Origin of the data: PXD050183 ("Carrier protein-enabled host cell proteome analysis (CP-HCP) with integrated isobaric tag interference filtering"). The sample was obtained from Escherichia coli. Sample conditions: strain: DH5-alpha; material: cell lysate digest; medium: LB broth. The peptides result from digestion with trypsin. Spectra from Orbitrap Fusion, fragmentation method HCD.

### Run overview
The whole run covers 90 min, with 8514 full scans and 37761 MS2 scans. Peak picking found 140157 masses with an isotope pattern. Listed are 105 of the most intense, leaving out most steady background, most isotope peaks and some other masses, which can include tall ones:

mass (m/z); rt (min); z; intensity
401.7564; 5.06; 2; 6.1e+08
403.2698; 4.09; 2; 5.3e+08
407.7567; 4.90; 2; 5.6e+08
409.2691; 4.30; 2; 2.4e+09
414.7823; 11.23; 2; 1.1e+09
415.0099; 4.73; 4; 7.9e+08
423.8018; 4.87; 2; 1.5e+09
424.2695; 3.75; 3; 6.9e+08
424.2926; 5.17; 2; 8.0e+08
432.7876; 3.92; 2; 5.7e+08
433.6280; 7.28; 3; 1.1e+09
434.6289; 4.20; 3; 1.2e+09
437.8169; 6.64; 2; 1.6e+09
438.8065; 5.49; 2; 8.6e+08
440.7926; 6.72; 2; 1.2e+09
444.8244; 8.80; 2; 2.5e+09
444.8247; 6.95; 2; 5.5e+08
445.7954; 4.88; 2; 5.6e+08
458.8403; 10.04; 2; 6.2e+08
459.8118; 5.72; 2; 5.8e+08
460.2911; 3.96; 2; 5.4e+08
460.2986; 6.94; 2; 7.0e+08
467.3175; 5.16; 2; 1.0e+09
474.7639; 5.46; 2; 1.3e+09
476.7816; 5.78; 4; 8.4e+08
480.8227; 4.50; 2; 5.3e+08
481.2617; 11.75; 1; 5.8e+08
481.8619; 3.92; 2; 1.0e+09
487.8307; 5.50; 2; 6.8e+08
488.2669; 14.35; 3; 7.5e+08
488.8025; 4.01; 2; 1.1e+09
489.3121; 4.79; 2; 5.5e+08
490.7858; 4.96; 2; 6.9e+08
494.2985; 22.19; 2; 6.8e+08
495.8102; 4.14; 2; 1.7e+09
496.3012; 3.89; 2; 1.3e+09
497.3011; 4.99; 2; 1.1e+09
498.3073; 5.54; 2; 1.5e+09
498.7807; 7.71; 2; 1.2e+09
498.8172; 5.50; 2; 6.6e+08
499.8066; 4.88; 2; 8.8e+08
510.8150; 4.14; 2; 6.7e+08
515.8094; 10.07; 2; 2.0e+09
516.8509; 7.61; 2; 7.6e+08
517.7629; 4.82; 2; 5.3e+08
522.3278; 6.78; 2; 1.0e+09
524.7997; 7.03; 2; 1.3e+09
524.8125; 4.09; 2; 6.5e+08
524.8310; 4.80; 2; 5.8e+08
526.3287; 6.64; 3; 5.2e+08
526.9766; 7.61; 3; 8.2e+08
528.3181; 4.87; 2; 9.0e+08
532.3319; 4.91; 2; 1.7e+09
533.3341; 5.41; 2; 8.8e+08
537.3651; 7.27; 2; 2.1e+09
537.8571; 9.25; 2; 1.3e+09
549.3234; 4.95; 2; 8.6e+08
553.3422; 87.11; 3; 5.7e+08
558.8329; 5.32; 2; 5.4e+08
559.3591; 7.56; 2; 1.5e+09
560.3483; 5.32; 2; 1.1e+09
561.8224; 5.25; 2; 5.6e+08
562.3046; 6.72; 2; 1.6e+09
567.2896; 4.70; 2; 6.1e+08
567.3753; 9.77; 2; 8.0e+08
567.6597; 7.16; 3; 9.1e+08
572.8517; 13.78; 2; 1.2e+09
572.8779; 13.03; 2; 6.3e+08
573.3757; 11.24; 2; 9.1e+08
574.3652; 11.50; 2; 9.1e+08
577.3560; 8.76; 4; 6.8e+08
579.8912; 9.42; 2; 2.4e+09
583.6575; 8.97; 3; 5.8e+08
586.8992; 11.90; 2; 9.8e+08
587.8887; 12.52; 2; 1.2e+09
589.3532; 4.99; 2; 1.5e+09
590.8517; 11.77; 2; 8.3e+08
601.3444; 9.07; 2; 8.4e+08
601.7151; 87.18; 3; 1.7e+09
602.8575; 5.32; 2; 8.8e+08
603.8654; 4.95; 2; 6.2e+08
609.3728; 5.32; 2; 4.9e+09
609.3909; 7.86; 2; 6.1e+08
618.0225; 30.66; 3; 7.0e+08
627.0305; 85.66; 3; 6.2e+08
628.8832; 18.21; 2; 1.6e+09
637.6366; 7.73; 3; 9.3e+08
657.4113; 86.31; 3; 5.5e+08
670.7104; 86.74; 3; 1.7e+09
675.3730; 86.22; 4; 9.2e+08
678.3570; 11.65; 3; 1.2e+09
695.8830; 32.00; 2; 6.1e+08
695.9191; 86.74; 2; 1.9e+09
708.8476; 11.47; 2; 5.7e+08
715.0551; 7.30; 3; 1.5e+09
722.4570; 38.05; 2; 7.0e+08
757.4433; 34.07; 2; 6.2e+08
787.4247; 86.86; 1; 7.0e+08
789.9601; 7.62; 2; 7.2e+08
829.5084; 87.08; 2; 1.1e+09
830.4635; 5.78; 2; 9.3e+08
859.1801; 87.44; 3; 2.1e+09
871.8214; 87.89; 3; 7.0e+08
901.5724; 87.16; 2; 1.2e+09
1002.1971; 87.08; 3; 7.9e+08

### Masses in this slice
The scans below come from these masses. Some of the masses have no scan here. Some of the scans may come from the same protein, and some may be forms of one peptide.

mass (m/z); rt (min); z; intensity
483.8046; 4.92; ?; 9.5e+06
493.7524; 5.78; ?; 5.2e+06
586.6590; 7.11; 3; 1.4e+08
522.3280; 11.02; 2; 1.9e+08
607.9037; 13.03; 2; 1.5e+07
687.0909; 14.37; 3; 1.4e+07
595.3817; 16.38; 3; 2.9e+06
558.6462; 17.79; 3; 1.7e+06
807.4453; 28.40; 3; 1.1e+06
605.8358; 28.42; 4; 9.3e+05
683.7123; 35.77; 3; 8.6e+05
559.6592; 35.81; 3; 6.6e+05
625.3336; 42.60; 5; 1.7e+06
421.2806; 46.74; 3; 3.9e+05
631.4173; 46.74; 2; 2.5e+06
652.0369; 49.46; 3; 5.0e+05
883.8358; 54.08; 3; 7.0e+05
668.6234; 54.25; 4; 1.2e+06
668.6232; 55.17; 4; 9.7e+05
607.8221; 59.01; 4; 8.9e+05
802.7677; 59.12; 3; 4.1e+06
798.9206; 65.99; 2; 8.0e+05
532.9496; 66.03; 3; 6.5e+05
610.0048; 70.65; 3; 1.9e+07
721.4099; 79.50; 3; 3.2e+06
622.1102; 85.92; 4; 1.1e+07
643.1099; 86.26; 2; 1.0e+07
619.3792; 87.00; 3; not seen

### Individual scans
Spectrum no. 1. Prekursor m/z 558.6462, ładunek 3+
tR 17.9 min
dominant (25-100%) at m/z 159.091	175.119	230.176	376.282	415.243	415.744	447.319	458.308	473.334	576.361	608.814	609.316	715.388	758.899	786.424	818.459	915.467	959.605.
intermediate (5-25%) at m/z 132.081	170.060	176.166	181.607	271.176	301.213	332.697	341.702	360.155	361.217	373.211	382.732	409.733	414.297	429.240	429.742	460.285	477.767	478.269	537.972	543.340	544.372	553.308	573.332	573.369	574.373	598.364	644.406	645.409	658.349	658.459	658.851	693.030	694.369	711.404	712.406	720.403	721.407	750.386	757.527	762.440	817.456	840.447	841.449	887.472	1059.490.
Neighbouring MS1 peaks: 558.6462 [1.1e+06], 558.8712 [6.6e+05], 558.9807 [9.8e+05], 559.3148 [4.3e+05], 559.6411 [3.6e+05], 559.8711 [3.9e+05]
Labelled peaks:
175.119,y1 +R
458.308,y4 +VAL
573.332,y5 +D
720.403,y6 +F
817.456,y7 +P
429.240,b5^2+
477.767,b6^2+ +P
608.814,b8^2+ +FD
658.349,b9^2+ +V
271.176,y2-NH3
711.404,b4-NH3
840.447,b5-NH3
478.269,b6^2+ 13C
Possible peptides:
  [TMT6plex]-VRENEPFDVALR (0.99)

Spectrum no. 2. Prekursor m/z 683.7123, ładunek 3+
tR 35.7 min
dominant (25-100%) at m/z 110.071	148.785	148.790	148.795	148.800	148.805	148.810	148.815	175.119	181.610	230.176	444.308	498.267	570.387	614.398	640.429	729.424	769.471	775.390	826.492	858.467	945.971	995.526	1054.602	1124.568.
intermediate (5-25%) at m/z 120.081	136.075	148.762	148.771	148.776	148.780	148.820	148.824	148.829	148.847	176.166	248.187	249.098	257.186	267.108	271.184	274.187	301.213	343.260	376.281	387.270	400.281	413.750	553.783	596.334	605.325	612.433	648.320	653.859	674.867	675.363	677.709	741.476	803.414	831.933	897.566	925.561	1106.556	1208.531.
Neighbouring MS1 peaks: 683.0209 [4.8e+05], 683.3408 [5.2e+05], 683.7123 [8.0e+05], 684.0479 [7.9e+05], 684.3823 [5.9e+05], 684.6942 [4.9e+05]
Labelled peaks:
175.119,y1 +R
274.187,y2 +V
387.270,y3 +I
614.398,y5 +NL
729.424,y6 +D
858.467,y7 +E
995.526,y8 +H
498.267,y8^2+
1124.568,y9 +E
803.414,y14^2+
343.260,b1 +[TMT6plex]-L
444.308,b2 +T
640.429,b4 +PV
769.471,b5 +E
826.492,b6 +G
925.561,b7 +V
1054.602,b8 +E
596.334,b9^2+ +H
775.390,b12^2+ +EDN
831.933,b13^2+ +L
1106.556,y9-H2O
553.783,y9-H2O^2+
612.433,a4
741.476,a5
897.566,a7
677.709,parent-H2O^3+
249.098,internal EH-H2O
267.108,internal EH
110.071,H immonium
Possible peptides:
  [TMT6plex]-LTPVEGVEHEDNLIVR (0.99)

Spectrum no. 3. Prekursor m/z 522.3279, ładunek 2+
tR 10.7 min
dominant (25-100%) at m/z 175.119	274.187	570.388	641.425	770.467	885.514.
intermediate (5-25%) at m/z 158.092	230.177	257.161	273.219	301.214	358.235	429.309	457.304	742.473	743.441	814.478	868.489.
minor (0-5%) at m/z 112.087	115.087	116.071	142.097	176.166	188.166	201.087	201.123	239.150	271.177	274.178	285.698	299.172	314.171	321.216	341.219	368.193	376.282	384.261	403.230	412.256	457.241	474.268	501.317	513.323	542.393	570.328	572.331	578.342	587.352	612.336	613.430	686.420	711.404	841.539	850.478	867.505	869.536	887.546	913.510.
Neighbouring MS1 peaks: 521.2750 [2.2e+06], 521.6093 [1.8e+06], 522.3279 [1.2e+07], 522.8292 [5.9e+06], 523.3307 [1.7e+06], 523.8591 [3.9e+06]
Labelled peaks:
175.119,y1 +R
274.187,y2 +V
403.230,y3 +E
474.268,y4 +A
587.352,y5 +L
686.420,y6 +V
743.441,y7 +G
641.425,b5
770.467,b6 +E
869.536,b7 +V
158.092,y1-NH3
257.161,y2-NH3
457.241,y4-NH3
570.328,y5-NH3
841.539,a7
513.323,parent-H2O^2+
201.087,internal AE
314.171,internal LAE
341.219,internal GVLA
112.087,R-NH3 immonium
Possible peptides:
  [TMT6plex]-AGVLAEVR (0.99)

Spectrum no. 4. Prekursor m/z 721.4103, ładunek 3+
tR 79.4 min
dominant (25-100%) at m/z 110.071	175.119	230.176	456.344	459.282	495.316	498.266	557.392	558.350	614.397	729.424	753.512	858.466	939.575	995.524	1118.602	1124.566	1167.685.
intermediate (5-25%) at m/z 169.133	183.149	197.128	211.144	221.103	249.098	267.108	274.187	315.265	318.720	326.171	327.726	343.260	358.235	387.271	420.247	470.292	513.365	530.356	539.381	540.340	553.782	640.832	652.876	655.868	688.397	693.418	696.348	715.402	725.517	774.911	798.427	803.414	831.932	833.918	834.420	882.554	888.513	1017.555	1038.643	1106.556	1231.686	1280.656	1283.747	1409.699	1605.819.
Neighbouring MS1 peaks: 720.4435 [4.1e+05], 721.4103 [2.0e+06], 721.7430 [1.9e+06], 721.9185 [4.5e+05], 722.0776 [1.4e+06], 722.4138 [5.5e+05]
Compared with scan 2, the neutral mass is about 113.09 Da heavier. Recurring here: scan 2's y3, y5, y6, y7, y8, y8^2+, y9 and y14^2+. Moved by the same mass: scan 2's b4 to 753.512 (b5 here), b5 to 882.554 (b6 here), b6 to 939.575 (b7 here), b7 to 1038.643 (b8 here), b8 to 1167.685 (b9 here).
Labelled peaks:
175.119,y1 +R
274.187,y2 +V
387.271,y3 +I
614.397,y5 +NL
729.424,y6 +D
858.466,y7 +E
995.524,y8 +H
498.266,y8^2+
1124.566,y9 +E
1280.656,y11 +GV
640.832,y11^2+
1409.699,y12 +E
1605.819,y14 +PV
803.414,y14^2+
753.512,b5
882.554,b6 +E
939.575,b7 +G
1038.643,b8 +V
1167.685,b9 +E
652.876,b10^2+ +H
774.911,b12^2+ +ED
831.932,b13^2+ +N
1106.556,y9-H2O
553.782,y9-H2O^2+
696.348,y12-H2O^2+
715.402,parent-H2O^3+
169.133,internal PV-CO
197.128,internal PV
249.098,internal EH-H2O
267.108,internal EH
326.171,internal PVE
110.071,H immonium
Possible peptides:
  [TMT6plex]-LLTPVEGVEHEDNLIVR (0.99)

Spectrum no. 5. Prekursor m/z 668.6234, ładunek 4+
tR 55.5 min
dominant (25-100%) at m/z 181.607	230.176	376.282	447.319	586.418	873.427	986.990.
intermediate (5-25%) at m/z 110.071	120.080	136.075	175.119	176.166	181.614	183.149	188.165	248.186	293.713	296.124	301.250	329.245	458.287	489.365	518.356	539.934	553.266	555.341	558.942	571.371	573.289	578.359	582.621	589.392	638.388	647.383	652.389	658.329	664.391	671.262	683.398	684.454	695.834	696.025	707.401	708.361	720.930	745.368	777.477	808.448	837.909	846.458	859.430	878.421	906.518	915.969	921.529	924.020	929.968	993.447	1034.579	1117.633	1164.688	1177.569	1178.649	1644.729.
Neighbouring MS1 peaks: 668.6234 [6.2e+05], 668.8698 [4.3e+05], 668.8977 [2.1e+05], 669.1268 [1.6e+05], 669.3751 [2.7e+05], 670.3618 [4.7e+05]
Labelled peaks:
376.282,y1 +K[TMT6plex]
489.365,y2 +L
586.418,y3 +P
293.713,y3^2+
329.245,b1 +[TMT6plex]-V
555.341,b3 +PE
683.398,b4 +Q
846.458,b5 +Y
695.834,b9^2+
745.368,b10^2+ +V
837.909,b12^2+ +QG
873.427,b13^2+ +A
929.968,b14^2+ +I
986.990,b15^2+ +N
301.250,a1
110.071,H immonium
136.075,Y immonium
Possible peptides:
  [TMT6plex]-VPEQYQQEHVQGAINIPLK[TMT6plex] and a sodium ion in place of a proton (+21.982 Da), position not fixed by the fragments (0.90)

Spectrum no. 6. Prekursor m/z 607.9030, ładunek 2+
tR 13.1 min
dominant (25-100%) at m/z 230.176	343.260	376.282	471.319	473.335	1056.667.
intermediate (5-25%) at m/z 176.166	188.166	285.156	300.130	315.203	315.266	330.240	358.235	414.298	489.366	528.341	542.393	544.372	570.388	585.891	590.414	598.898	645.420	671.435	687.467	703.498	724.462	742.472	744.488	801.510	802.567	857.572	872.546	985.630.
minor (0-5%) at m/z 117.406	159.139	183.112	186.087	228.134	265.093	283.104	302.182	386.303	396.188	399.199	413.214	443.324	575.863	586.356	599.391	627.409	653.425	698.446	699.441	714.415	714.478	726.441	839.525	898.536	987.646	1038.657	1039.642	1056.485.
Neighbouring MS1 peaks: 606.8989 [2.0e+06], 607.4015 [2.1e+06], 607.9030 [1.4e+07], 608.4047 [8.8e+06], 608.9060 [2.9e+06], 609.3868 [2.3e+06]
Labelled peaks:
376.282,y1 +K[TMT6plex]
489.366,y2 +L
590.414,y3 +T
687.467,y4 +P
744.488,y5 +G
857.572,y6 +I
358.235,b1 +[TMT6plex]-Q
471.319,b2 +I
528.341,b3 +G
726.441,b5 +PT
839.525,b6 +L
330.240,a1
443.324,a2
698.446,a5
598.898,parent-H2O^2+
599.391,parent-NH3^2+
Possible peptides:
  [TMT6plex]-QIGPTLK[TMT6plex] (0.98)

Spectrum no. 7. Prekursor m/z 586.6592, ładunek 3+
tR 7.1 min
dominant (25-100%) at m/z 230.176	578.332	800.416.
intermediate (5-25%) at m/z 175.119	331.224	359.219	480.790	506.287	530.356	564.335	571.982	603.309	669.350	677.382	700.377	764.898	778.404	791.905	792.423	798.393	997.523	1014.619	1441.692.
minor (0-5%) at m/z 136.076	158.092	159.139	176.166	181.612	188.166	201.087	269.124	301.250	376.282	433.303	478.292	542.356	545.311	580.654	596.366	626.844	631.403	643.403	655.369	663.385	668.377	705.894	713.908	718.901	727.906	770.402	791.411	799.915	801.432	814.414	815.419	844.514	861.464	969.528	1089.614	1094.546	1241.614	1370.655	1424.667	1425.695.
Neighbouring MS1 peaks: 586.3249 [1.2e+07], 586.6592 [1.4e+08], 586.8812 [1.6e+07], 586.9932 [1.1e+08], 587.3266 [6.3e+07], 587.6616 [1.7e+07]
Labelled peaks:
175.119,y1 +R
603.309,y5
480.790,y6^2+ +K[TMT6plex]
1089.614,y7 +E
545.311,y7^2+
700.377,y9^2+ +FY
359.219,b1 +[TMT6plex]-E
506.287,b2 +F
669.350,b3 +Y
798.393,b4 +E
578.332,b5^2+ +K[TMT6plex]
677.382,b7^2+ +PT
727.906,b8^2+ +T
792.423,b9^2+ +E
158.092,y1-NH3
668.377,b7-H2O^2+
718.901,b8-H2O^2+
331.224,a1
478.292,a2
770.402,a4
580.654,parent-H2O^3+
136.076,Y immonium
Possible peptides:
  [TMT6plex]-EFYEK[TMT6plex]PTTER (0.99)

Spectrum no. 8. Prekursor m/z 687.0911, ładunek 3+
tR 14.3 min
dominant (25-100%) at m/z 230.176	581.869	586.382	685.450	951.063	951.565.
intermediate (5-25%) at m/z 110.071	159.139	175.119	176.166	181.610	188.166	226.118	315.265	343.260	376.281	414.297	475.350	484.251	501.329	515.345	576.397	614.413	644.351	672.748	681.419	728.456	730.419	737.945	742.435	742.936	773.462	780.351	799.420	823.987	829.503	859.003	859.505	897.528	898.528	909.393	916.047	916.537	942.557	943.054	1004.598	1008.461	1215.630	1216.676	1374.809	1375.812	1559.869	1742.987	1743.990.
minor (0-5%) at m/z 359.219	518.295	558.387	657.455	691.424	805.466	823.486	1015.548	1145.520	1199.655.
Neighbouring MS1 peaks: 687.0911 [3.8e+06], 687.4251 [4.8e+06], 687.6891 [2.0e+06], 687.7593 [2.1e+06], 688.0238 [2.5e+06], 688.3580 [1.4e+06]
Labelled peaks:
376.281,y1 +K[TMT6plex]
475.350,y2 +V
576.397,y3 +T
691.424,y4 +D
805.466,y5 +N
581.869,y6^2+ +K[TMT6plex]
1374.809,y8 +PD
823.486,y11^2+ +TAV
859.003,y12^2+ +A
343.260,b1 +[TMT6plex]-I
414.297,b2 +A
515.345,b3 +T
586.382,b4 +A
685.450,b5 +V
897.528,b7 +PD
742.435,b10^2+ +K[TMT6plex]ND
558.387,y3-H2O
315.265,a1
657.455,a5
681.419,parent-NH3^3+
799.420,internal PDK[TMT6plex]ND
742.936,b10^2+ 13C
823.987,y11^2+ 13C
1375.812,y8 13C
Possible peptides:
  [TMT6plex]-IATAVPDK[TMT6plex]NDTVK[TMT6plex] (0.99)

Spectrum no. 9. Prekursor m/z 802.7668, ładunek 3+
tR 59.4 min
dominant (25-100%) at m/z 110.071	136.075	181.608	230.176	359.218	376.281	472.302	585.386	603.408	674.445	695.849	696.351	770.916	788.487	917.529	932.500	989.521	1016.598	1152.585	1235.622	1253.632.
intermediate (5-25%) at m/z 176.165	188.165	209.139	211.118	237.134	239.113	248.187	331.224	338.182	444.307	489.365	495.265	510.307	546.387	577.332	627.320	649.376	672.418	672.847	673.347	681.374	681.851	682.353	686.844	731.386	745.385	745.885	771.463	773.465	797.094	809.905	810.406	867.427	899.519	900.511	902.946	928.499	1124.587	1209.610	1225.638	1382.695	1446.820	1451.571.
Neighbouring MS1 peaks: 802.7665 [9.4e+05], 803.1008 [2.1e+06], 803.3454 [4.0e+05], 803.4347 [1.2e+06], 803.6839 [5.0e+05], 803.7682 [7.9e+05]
Labelled peaks:
376.281,y1 +K[TMT6plex]
489.365,y2 +L
546.387,y3 +G
603.408,y4 +G
674.445,y5 +A
788.487,y6 +N
917.529,y7 +E
1016.598,y8 +V
577.332,y9^2+ +H
359.218,b1 +[TMT6plex]-E
472.302,b2 +I
585.386,b3 +L
672.418,b4 +S
932.500,b6 +EM
989.521,b7 +G
1152.585,b8 +Y
1253.632,b9 +T
695.849,b10^2+ +H
745.385,b11^2+ +V
809.905,b12^2+ +E
771.463,y6-NH3
899.519,y7-H2O
900.511,y7-NH3
902.946,y15-NH3^2+
1235.622,b9-H2O
686.844,b10-H2O^2+
331.224,a1
444.307,a2
1124.587,a8
1225.638,a9
797.094,parent-NH3^3+
209.139,internal HV-CO
211.118,internal TH-CO
237.134,internal HV
239.113,internal TH
338.182,internal THV
110.071,H immonium
136.075,Y immonium
696.351,b10^2+ 13C
810.406,b12^2+ 13C
Possible peptides:
  [TMT6plex]-EILSEMGYTHVENAGGLK[TMT6plex] (0.99)

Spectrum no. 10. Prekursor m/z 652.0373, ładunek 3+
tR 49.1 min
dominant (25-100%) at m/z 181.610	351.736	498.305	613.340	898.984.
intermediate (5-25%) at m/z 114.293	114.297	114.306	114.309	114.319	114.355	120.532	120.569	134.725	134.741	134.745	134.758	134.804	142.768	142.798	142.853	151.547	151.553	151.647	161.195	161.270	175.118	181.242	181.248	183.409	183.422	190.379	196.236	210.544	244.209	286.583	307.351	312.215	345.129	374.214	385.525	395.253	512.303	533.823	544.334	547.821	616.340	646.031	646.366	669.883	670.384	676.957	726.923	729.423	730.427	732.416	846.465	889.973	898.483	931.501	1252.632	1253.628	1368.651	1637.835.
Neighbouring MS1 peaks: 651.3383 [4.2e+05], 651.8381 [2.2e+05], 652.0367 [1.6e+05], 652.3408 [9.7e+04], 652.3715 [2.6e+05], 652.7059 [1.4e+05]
Labelled peaks:
175.118,y1 +R
374.214,y3 +AQ
616.340,y5 +LE
729.423,y6 +L
931.501,y8 +AM
1252.632,y11 +SSF
351.736,b2^2+ +[TMT6plex]-K[TMT6plex]D
395.253,b3^2+ +S
512.303,b5^2+ +SF
547.821,b6^2+ +A
613.340,b7^2+ +M
669.883,b8^2+ +L
646.031,parent-H2O^3+
646.366,parent-NH3^3+
670.384,b8^2+ 13C
Possible peptides:
  [TMT6plex]-K[TMT6plex]DSSFAMLLEAQR (0.99)

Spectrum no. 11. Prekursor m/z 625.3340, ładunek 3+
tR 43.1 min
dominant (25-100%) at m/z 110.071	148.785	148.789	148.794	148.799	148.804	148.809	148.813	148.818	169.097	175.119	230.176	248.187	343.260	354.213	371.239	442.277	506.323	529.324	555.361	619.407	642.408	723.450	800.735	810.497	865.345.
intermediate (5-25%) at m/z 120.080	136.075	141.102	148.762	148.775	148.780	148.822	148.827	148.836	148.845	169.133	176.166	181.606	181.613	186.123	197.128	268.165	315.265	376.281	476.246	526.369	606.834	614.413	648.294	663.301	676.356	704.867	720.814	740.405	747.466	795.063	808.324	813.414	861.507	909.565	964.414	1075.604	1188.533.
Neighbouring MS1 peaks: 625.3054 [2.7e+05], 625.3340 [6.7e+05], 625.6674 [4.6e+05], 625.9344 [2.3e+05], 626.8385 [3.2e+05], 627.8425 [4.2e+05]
Labelled peaks:
175.119,y1 +R
476.246,y4 +ATE
648.294,y6 +GD
808.324,y7 +C[Carbamidomethyl]
865.345,y8 +G
964.414,y9 +V
642.408,b4
810.497,b6 +PA
909.565,b7 +V
Possible peptides:
  [TMT6plex]-ELGIPAVVGC[Carbamidomethyl]GDATER at M+1 (0.99)

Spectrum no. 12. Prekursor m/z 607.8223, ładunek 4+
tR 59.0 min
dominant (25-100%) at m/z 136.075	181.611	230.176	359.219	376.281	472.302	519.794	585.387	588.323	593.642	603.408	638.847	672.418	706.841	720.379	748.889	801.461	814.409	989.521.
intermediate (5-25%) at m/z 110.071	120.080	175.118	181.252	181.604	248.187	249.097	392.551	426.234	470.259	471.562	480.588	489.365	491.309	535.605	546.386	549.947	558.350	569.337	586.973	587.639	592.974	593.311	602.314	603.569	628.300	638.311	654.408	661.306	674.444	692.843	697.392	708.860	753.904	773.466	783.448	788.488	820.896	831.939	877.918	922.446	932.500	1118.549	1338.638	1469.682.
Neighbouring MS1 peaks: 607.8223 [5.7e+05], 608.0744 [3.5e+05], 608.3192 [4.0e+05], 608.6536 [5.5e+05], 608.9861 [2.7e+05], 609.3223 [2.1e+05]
Relative to scan 9, the neutral mass is about 21.98 Da heavier. Shared peaks include that scan's b6, b7, y1, y2, y3, y4, y5 and y6. Shifted by that mass, divided by the ion's charge: scan 9's b12^2+ to 820.896, y9^2+ to 588.323.
Labelled peaks:
376.281,y1 +K[TMT6plex]
489.365,y2 +L
546.386,y3 +G
603.408,y4 +G
674.444,y5 +A
788.488,y6 +N
470.259,y7^2+ +E[Cation:Na]
519.794,y8^2+ +V
588.323,y9^2+ +H
392.551,y9^3+
638.847,y10^2+ +T
426.234,y10^3+
720.379,y11^2+ +Y
480.588,y11^3+
748.889,y12^2+ +G
814.409,y13^2+ +M
922.446,y15^2+ +SE
359.219,b1 +[TMT6plex]-E
472.302,b2 +I
585.387,b3 +L
672.418,b4 +S
801.461,b5 +E
932.500,b6 +M
989.521,b7 +G
820.896,b12^2+
877.918,b13^2+ +N
654.408,b4-H2O
783.448,b5-H2O
773.466,a5
603.569,parent-NH3^4+
110.071,H immonium
136.075,Y immonium
Possible peptides:
  [TMT6plex]-EILSEMGYTHVENAGGLK[TMT6plex] with a sodium ion in place of a proton (+21.982 Da); the site is not settled (0.90)

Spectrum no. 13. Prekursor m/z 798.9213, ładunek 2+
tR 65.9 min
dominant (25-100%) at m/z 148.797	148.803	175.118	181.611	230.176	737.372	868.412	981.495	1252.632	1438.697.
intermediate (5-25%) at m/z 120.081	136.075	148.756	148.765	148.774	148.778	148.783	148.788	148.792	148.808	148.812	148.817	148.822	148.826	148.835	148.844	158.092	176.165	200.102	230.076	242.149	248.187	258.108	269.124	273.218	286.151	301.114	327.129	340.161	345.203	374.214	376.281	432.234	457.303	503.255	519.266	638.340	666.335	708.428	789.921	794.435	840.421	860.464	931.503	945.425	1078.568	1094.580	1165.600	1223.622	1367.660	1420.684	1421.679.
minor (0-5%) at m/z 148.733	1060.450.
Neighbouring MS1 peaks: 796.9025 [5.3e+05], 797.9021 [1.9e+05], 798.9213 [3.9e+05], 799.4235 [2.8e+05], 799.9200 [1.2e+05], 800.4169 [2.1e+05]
Compared with scan 10, the neutral mass is about 357.26 Da lighter. Shared peaks include scan 10's y1, y3, y8 and y11.
Labelled peaks:
175.118,y1 +R
374.214,y3 +AQ
503.255,y4 +E
860.464,y7 +MLL
931.503,y8 +A
1078.568,y9 +F
1165.600,y10 +S
1252.632,y11 +S
345.203,b1 +[TMT6plex]-D
432.234,b2 +S
519.266,b3 +S
666.335,b4 +F
737.372,b5 +A
868.412,b6 +M
981.495,b7 +L
1094.580,b8 +L
1223.622,b9 +E
158.092,y1-NH3
286.151,y2-NH3
638.340,a4
840.421,a6
789.921,parent-H2O^2+
120.081,F immonium
Possible peptides:
  [TMT6plex]-DSSFAMLLEAQR (0.99)

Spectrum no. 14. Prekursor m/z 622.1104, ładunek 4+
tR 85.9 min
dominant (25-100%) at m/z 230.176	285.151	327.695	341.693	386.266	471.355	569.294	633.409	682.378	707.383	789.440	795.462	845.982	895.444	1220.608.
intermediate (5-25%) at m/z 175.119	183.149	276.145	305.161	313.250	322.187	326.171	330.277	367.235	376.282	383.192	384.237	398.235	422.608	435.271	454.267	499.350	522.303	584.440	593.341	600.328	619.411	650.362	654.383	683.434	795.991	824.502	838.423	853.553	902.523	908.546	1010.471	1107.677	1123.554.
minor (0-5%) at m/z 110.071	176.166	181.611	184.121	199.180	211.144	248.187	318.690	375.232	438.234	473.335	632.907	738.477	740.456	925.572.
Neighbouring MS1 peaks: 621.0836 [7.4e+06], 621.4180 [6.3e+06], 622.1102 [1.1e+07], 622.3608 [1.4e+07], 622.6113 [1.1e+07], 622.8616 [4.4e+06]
Labelled peaks:
175.119,y1 +R
322.187,y2 +F
435.271,y3 +I
522.303,y4 +S
593.341,y5 +A
650.362,y6 +G
707.383,y7 +G
838.423,y8 +M
895.444,y9 +G
1010.471,y10 +D
1123.554,y11 +L
1220.608,y12 +P
789.440,y13^2+ +K[TMT6plex]
845.982,y14^2+ +L
902.523,y15^2+ +I
367.235,b1 +[TMT6plex]-H
184.121,b1^2+
454.267,b2 +S
569.294,b3 +D
285.151,b3^2+
682.378,b4 +I
341.693,b4^2+
795.462,b5 +I
398.235,b5^2+
908.546,b6 +L
633.409,b7^2+ +K[TMT6plex]
422.608,b7^3+
738.477,b9^2+ +PL
795.991,b10^2+ +D
824.502,b11^2+ +G
305.161,y2-NH3
276.145,b3-H2O^2+
654.383,a4
183.149,internal PL-CO
211.144,internal PL
326.171,internal PLD
383.192,internal PLDG
584.440,internal ILK[TMT6plex]
683.434,internal K[TMT6plex]PLD
110.071,H immonium
Possible peptides:
  [TMT6plex]-HSDIILK[TMT6plex]PLDGMGGASIFR (0.99)

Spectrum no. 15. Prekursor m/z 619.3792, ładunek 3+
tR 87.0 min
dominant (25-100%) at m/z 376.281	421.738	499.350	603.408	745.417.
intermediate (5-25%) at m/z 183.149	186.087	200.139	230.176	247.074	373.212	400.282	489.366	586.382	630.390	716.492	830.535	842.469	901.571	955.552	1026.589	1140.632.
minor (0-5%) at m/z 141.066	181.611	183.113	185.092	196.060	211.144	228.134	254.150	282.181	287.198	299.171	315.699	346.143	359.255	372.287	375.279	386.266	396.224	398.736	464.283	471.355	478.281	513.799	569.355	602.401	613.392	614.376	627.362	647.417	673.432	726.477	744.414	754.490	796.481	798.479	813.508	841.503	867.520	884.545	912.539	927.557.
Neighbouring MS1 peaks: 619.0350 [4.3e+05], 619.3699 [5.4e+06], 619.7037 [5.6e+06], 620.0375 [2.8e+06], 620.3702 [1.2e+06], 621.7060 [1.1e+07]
Labelled peaks:
376.281,y1 +K[TMT6plex]
489.366,y2 +I
603.408,y3 +N
716.492,y4 +I
830.535,y5 +N
901.571,y6 +A
287.198,b1 +[TMT6plex]-G
400.282,b2 +I
499.350,b3 +V
630.390,b4 +M
745.417,b5 +D
842.469,b6 +P
955.552,b7 +I
1026.589,b8 +A
1140.632,b9 +N
359.255,y1-NH3
586.382,y3-NH3
813.508,y5-NH3
884.545,y6-NH3
372.287,a2
471.355,a3
927.557,a7
183.149,internal PI-CO
186.087,internal AN
200.139,internal NI-CO
211.144,internal PI
228.134,internal NI
247.074,internal MD
282.181,internal PIA
299.171,internal IAN
346.143,internal VMD
396.224,internal PIAN
Possible peptides:
  [TMT6plex]-GIVMDPIANINIK[TMT6plex] (0.99)

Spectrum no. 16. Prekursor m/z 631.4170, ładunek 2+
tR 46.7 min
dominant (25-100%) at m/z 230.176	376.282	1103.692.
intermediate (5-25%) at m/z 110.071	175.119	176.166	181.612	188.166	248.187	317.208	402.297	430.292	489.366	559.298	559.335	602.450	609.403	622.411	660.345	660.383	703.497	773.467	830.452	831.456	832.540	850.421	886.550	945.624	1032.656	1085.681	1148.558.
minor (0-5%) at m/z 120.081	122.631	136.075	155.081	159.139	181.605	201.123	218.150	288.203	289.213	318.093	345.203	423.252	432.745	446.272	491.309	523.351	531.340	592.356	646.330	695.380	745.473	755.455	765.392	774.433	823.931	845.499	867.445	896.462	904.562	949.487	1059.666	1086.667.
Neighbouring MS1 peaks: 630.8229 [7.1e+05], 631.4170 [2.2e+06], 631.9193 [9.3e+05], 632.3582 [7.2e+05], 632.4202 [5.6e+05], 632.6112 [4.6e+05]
Labelled peaks:
376.282,y1 +K[TMT6plex]
489.366,y2 +L
602.450,y3 +L
703.497,y4 +T
832.540,y5 +E
945.624,y6 +I
317.208,b1 +[TMT6plex]-S
430.292,b2 +I
559.335,b3 +E
660.383,b4 +T
773.467,b5 +L
886.550,b6 +L
755.455,b5-H2O
289.213,a1
402.297,a2
531.340,a3
745.473,a5
622.411,parent-H2O^2+
Possible peptides:
  [TMT6plex]-SIETLLK[TMT6plex] (0.99)

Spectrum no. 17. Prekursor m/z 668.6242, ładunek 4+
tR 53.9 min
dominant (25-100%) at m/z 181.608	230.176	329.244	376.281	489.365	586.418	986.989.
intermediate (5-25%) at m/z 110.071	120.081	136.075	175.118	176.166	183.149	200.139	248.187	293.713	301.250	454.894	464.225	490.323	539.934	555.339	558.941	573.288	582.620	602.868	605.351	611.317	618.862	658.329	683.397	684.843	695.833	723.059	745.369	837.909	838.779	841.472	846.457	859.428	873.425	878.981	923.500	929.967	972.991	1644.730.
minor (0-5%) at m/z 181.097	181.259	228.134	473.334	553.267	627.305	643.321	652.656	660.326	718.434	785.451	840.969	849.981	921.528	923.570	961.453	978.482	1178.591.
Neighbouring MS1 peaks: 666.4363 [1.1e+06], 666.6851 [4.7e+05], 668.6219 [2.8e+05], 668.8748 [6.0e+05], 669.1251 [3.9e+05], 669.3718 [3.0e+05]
The same precursor as scan 5, but 2 min earlier. Shared peaks include scan 5's b12^2+, b13^2+, b14^2+, b15^2+, y1, y2, y3 and y3^2+.
Labelled peaks:
376.281,y1 +K[TMT6plex]
489.365,y2 +L
586.418,y3 +P
293.713,y3^2+
785.451,y12^2+
329.244,b1 +[TMT6plex]-V
555.339,b3 +PE
683.397,b4 +Q
846.457,b5 +Y
695.833,b9^2+
745.369,b10^2+ +V
837.909,b12^2+ +QG
873.425,b13^2+ +A
929.967,b14^2+ +I
986.989,b15^2+ +N
840.969,y13-NH3^2+
978.482,b15-NH3^2+
301.250,a1
200.139,internal VQ-CO
228.134,internal VQ
110.071,H immonium
136.075,Y immonium
841.472,y13-NH3^2+ 13C
Possible peptides:
  [TMT6plex]-VPEQYQQEHVQGAINIPLK[TMT6plex] + a sodium ion in place of a proton (+21.982 Da) (site open) (0.90)

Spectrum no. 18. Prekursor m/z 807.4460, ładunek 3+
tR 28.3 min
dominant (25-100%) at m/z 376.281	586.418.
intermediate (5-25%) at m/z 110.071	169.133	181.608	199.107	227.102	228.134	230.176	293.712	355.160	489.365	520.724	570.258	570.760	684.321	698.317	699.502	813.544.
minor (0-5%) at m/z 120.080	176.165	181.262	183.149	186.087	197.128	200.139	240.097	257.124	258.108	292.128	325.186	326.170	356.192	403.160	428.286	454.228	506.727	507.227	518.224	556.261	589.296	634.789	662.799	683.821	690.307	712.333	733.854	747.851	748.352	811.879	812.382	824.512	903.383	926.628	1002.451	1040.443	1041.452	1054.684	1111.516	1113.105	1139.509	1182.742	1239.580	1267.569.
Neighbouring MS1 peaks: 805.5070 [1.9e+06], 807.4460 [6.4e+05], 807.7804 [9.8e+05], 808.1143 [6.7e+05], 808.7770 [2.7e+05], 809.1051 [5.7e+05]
Against scan 5, this peptide measures about 251.15 Da lighter. Shared peaks include scan 5's y1, y2, y3 and y3^2+. Moved by the same mass, divided by the ion's charge: that scan's b9^2+ to 570.258, b12^2+ to 712.333, b13^2+ to 747.851.
Labelled peaks:
376.281,y1 +K[TMT6plex]
489.365,y2 +L
586.418,y3 +P
293.712,y3^2+
699.502,y4 +I
813.544,y5 +N
926.628,y6 +I
1054.684,y8 +GA
1182.742,y9 +Q
197.128,b2 +VP
326.170,b3 +E
454.228,b4 +Q
1002.451,b8
1139.509,b9 +H
570.258,b9^2+
683.821,b11^2+ +VQ
712.333,b12^2+ +G
747.851,b13^2+ +A
169.133,a2
1111.516,a9
186.087,internal QG
199.107,internal PE-CO
200.139,internal VQ-CO
227.102,internal PE
228.134,internal VQ
240.097,internal EQ-H2O
257.124,internal QQ
258.108,internal EQ
292.128,internal QY
325.186,internal NIP
355.160,internal PEQ
356.192,internal VQGA
518.224,internal PEQY
110.071,H immonium
570.760,b9^2+ 13C
748.352,b13^2+ 13C
Possible peptides:
  VPEQYQQEHVQGAINIPLK[TMT6plex] (0.99)

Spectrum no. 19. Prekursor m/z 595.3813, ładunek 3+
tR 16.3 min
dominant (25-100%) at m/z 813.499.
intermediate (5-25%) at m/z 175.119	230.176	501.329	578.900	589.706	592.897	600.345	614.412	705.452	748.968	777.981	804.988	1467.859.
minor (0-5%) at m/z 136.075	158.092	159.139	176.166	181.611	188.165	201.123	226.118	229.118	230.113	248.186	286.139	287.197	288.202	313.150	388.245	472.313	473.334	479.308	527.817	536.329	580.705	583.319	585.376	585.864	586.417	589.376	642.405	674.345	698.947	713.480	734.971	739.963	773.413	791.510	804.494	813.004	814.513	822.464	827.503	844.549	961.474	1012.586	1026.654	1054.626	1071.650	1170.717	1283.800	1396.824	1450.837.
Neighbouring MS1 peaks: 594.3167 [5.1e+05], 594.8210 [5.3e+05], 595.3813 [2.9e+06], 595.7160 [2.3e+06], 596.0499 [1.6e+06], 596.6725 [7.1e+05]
Labelled peaks:
175.119,y1 +R
288.202,y2 +L
600.345,y5 +PQS
479.308,y6^2+ +K[TMT6plex]
1071.650,y7 +N
536.329,y7^2+
1170.717,y8 +V
585.864,y8^2+
1283.800,y9 +I
642.405,y9^2+
698.947,y10^2+ +L
287.197,b1 +[TMT6plex]-G
388.245,b2 +T
501.329,b3 +L
614.412,b4 +I
713.480,b5 +V
592.897,b7^2+ +NK[TMT6plex]
705.452,b9^2+ +PQ
748.968,b10^2+ +S
158.092,y1-NH3
583.319,y5-NH3
1054.626,y7-NH3
527.817,y7-NH3^2+
739.963,b10-H2O^2+
473.334,a3
586.417,a4
589.376,parent-H2O^3+
589.706,parent-NH3^3+
313.150,internal PQS
Possible peptides:
  [TMT6plex]-GTLIVNK[TMT6plex]PQSLR (0.99)

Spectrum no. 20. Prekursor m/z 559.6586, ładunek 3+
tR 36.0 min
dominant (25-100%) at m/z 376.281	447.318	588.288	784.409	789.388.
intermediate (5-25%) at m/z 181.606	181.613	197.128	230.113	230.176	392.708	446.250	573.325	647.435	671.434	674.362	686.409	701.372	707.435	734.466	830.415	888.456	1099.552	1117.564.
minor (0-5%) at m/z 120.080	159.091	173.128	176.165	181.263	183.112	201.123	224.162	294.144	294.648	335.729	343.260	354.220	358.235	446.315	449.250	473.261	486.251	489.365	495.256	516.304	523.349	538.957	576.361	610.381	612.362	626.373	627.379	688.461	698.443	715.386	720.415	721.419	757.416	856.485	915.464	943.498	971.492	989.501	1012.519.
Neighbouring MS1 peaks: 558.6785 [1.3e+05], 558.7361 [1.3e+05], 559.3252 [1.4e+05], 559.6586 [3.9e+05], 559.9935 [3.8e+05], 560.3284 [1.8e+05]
Labelled peaks:
376.281,y1 +K[TMT6plex]
447.318,y2 +A
224.162,y2^2+
688.461,y4 +QL
446.250,b2 +[TMT6plex]-TD
674.362,b4 +ID
789.388,b5 +D
888.456,b6 +V
989.501,b7 +T
1117.564,b8 +Q
671.434,y4-NH3
971.492,b7-H2O
1099.552,b8-H2O
Possible peptides:
  [TMT6plex]-TDIDDVTQLAK[TMT6plex] (0.99)

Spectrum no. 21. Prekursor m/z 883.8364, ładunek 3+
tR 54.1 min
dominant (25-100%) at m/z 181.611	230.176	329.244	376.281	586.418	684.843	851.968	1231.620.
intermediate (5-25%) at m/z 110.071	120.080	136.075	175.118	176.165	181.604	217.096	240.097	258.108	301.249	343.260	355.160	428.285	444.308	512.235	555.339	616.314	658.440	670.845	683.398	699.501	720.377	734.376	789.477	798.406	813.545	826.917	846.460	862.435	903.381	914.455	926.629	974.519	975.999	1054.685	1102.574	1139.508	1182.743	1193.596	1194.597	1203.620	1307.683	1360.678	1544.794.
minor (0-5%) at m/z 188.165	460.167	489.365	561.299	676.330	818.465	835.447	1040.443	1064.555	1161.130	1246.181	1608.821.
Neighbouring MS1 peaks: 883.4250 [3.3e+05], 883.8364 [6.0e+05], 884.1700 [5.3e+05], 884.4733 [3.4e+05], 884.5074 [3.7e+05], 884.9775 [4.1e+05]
Against scan 18, the neutral mass is about 229.17 Da heavier. The peaks in common include scan 18's y1, y2, y3, y4, y5, y6, y8 and y9. Shifted by that mass, divided by the ion's charge: that scan's b3 to 555.339, b4 to 683.398, b8 to 1231.620, b9^2+ to 684.843, b11^2+ to 798.406.
Labelled peaks:
376.281,y1 +K[TMT6plex]
489.365,y2 +L
586.418,y3 +P
699.501,y4 +I
813.545,y5 +N
926.629,y6 +I
1054.685,y8 +GA
1182.743,y9 +Q
1161.130,y18^2+
329.244,b1 +[TMT6plex]-V
555.339,b3 +PE
683.398,b4 +Q
846.460,b5 +Y
974.519,b6 +Q
1102.574,b7 +Q
1231.620,b8 +E
684.843,b9^2+ +H
734.376,b10^2+ +V
798.406,b11^2+ +Q
826.917,b12^2+ +G
862.435,b13^2+ +A
975.999,b15^2+ +IN
676.330,b9-NH3^2+
301.249,a1
818.465,a5
1203.620,a8
240.097,internal EQ-H2O
258.108,internal EQ
355.160,internal PEQ
110.071,H immonium
136.075,Y immonium
Possible peptides:
  [TMT6plex]-VPEQYQQEHVQGAINIPLK[TMT6plex] (0.99)

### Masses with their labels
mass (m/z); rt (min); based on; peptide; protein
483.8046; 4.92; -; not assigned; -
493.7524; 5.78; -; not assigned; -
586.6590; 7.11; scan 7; [TMT6plex]-EFYEK[TMT6plex]PTTER; rpsU
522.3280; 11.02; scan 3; [TMT6plex]-AGVLAEVR; rpsU
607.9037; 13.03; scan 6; [TMT6plex]-QIGPTLK[TMT6plex]; gshB
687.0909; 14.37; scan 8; [TMT6plex]-IATAVPDK[TMT6plex]NDTVK[TMT6plex]; pspE
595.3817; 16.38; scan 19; [TMT6plex]-GTLIVNK[TMT6plex]PQSLR; gshB
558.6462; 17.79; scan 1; [TMT6plex]-VRENEPFDVALR; rpsU
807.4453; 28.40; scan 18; VPEQYQQEHVQGAINIPLK[TMT6plex]; pspE
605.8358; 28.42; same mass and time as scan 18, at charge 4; VPEQYQQEHVQGAINIPLK[TMT6plex]; pspE
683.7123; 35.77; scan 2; [TMT6plex]-LTPVEGVEHEDNLIVR; ispE
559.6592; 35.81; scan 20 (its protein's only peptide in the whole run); [TMT6plex]-TDIDDVTQLAK[TMT6plex]; ppsA (rests on one peptide)
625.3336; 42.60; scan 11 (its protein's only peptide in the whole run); [TMT6plex]-ELGIPAVVGC[Carbamidomethyl]GDATER at M+1; ppsA (rests on one peptide)
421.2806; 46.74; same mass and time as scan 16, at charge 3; [TMT6plex]-SIETLLK[TMT6plex]; ispE
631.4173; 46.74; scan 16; [TMT6plex]-SIETLLK[TMT6plex]; ispE
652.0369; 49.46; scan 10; [TMT6plex]-K[TMT6plex]DSSFAMLLEAQR; gshB
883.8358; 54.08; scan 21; [TMT6plex]-VPEQYQQEHVQGAINIPLK[TMT6plex]; pspE
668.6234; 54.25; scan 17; [TMT6plex]-VPEQYQQEHVQGAINIPLK[TMT6plex] with a sodium ion in place of a proton (+21.982 Da); the site is not settled; pspE
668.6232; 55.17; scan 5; [TMT6plex]-VPEQYQQEHVQGAINIPLK[TMT6plex] plus a sodium ion in place of a proton (+21.982 Da), site not determined; pspE
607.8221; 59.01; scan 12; [TMT6plex]-EILSEMGYTHVENAGGLK[TMT6plex] + a sodium ion in place of a proton (+21.982 Da) (site open); pspE
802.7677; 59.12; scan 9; [TMT6plex]-EILSEMGYTHVENAGGLK[TMT6plex]; pspE
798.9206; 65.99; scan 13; [TMT6plex]-DSSFAMLLEAQR; gshB
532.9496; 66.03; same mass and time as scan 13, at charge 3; [TMT6plex]-DSSFAMLLEAQR; gshB
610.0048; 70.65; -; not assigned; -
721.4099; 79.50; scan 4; [TMT6plex]-LLTPVEGVEHEDNLIVR; ispE
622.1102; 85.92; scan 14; [TMT6plex]-HSDIILK[TMT6plex]PLDGMGGASIFR; gshB
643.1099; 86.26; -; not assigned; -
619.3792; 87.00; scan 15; [TMT6plex]-GIVMDPIANINIK[TMT6plex]; gshB

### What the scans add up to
- Scans 1, 3 and 7: 3 peptides of Small ribosomal subunit protein bS21 (rpsU, P68681). These scans cover residues 6-17, 26-33 and 36-45 of its 71 residues.
- Scans 2, 4 and 16: 3 peptides of 4-diphosphocytidyl-2-C-methyl-D-erythritol kinase (ispE, P62616). These scans cover residues 53-69 and 198-204 of its 283 residues.
- Scans 5, 8, 9, 12, 17, 18 and 21: 3 peptides of Thiosulfate sulfurtransferase PspE (pspE, P23857). These scans cover residues 28-46, 52-64 and 78-95 of its 104 residues.
- Scans 6, 10, 13, 14, 15 and 19: 6 peptides of Glutathione synthetase (gshB, P58578). These scans cover residues 5-30, 109-120, 154-172 and 257-263 of its 315 residues.
- Scans 11 and 20: 2 peptides of Phosphoenolpyruvate synthase (ppsA, P23538). These scans cover residues 76-86 and 428-443 of its 792 residues.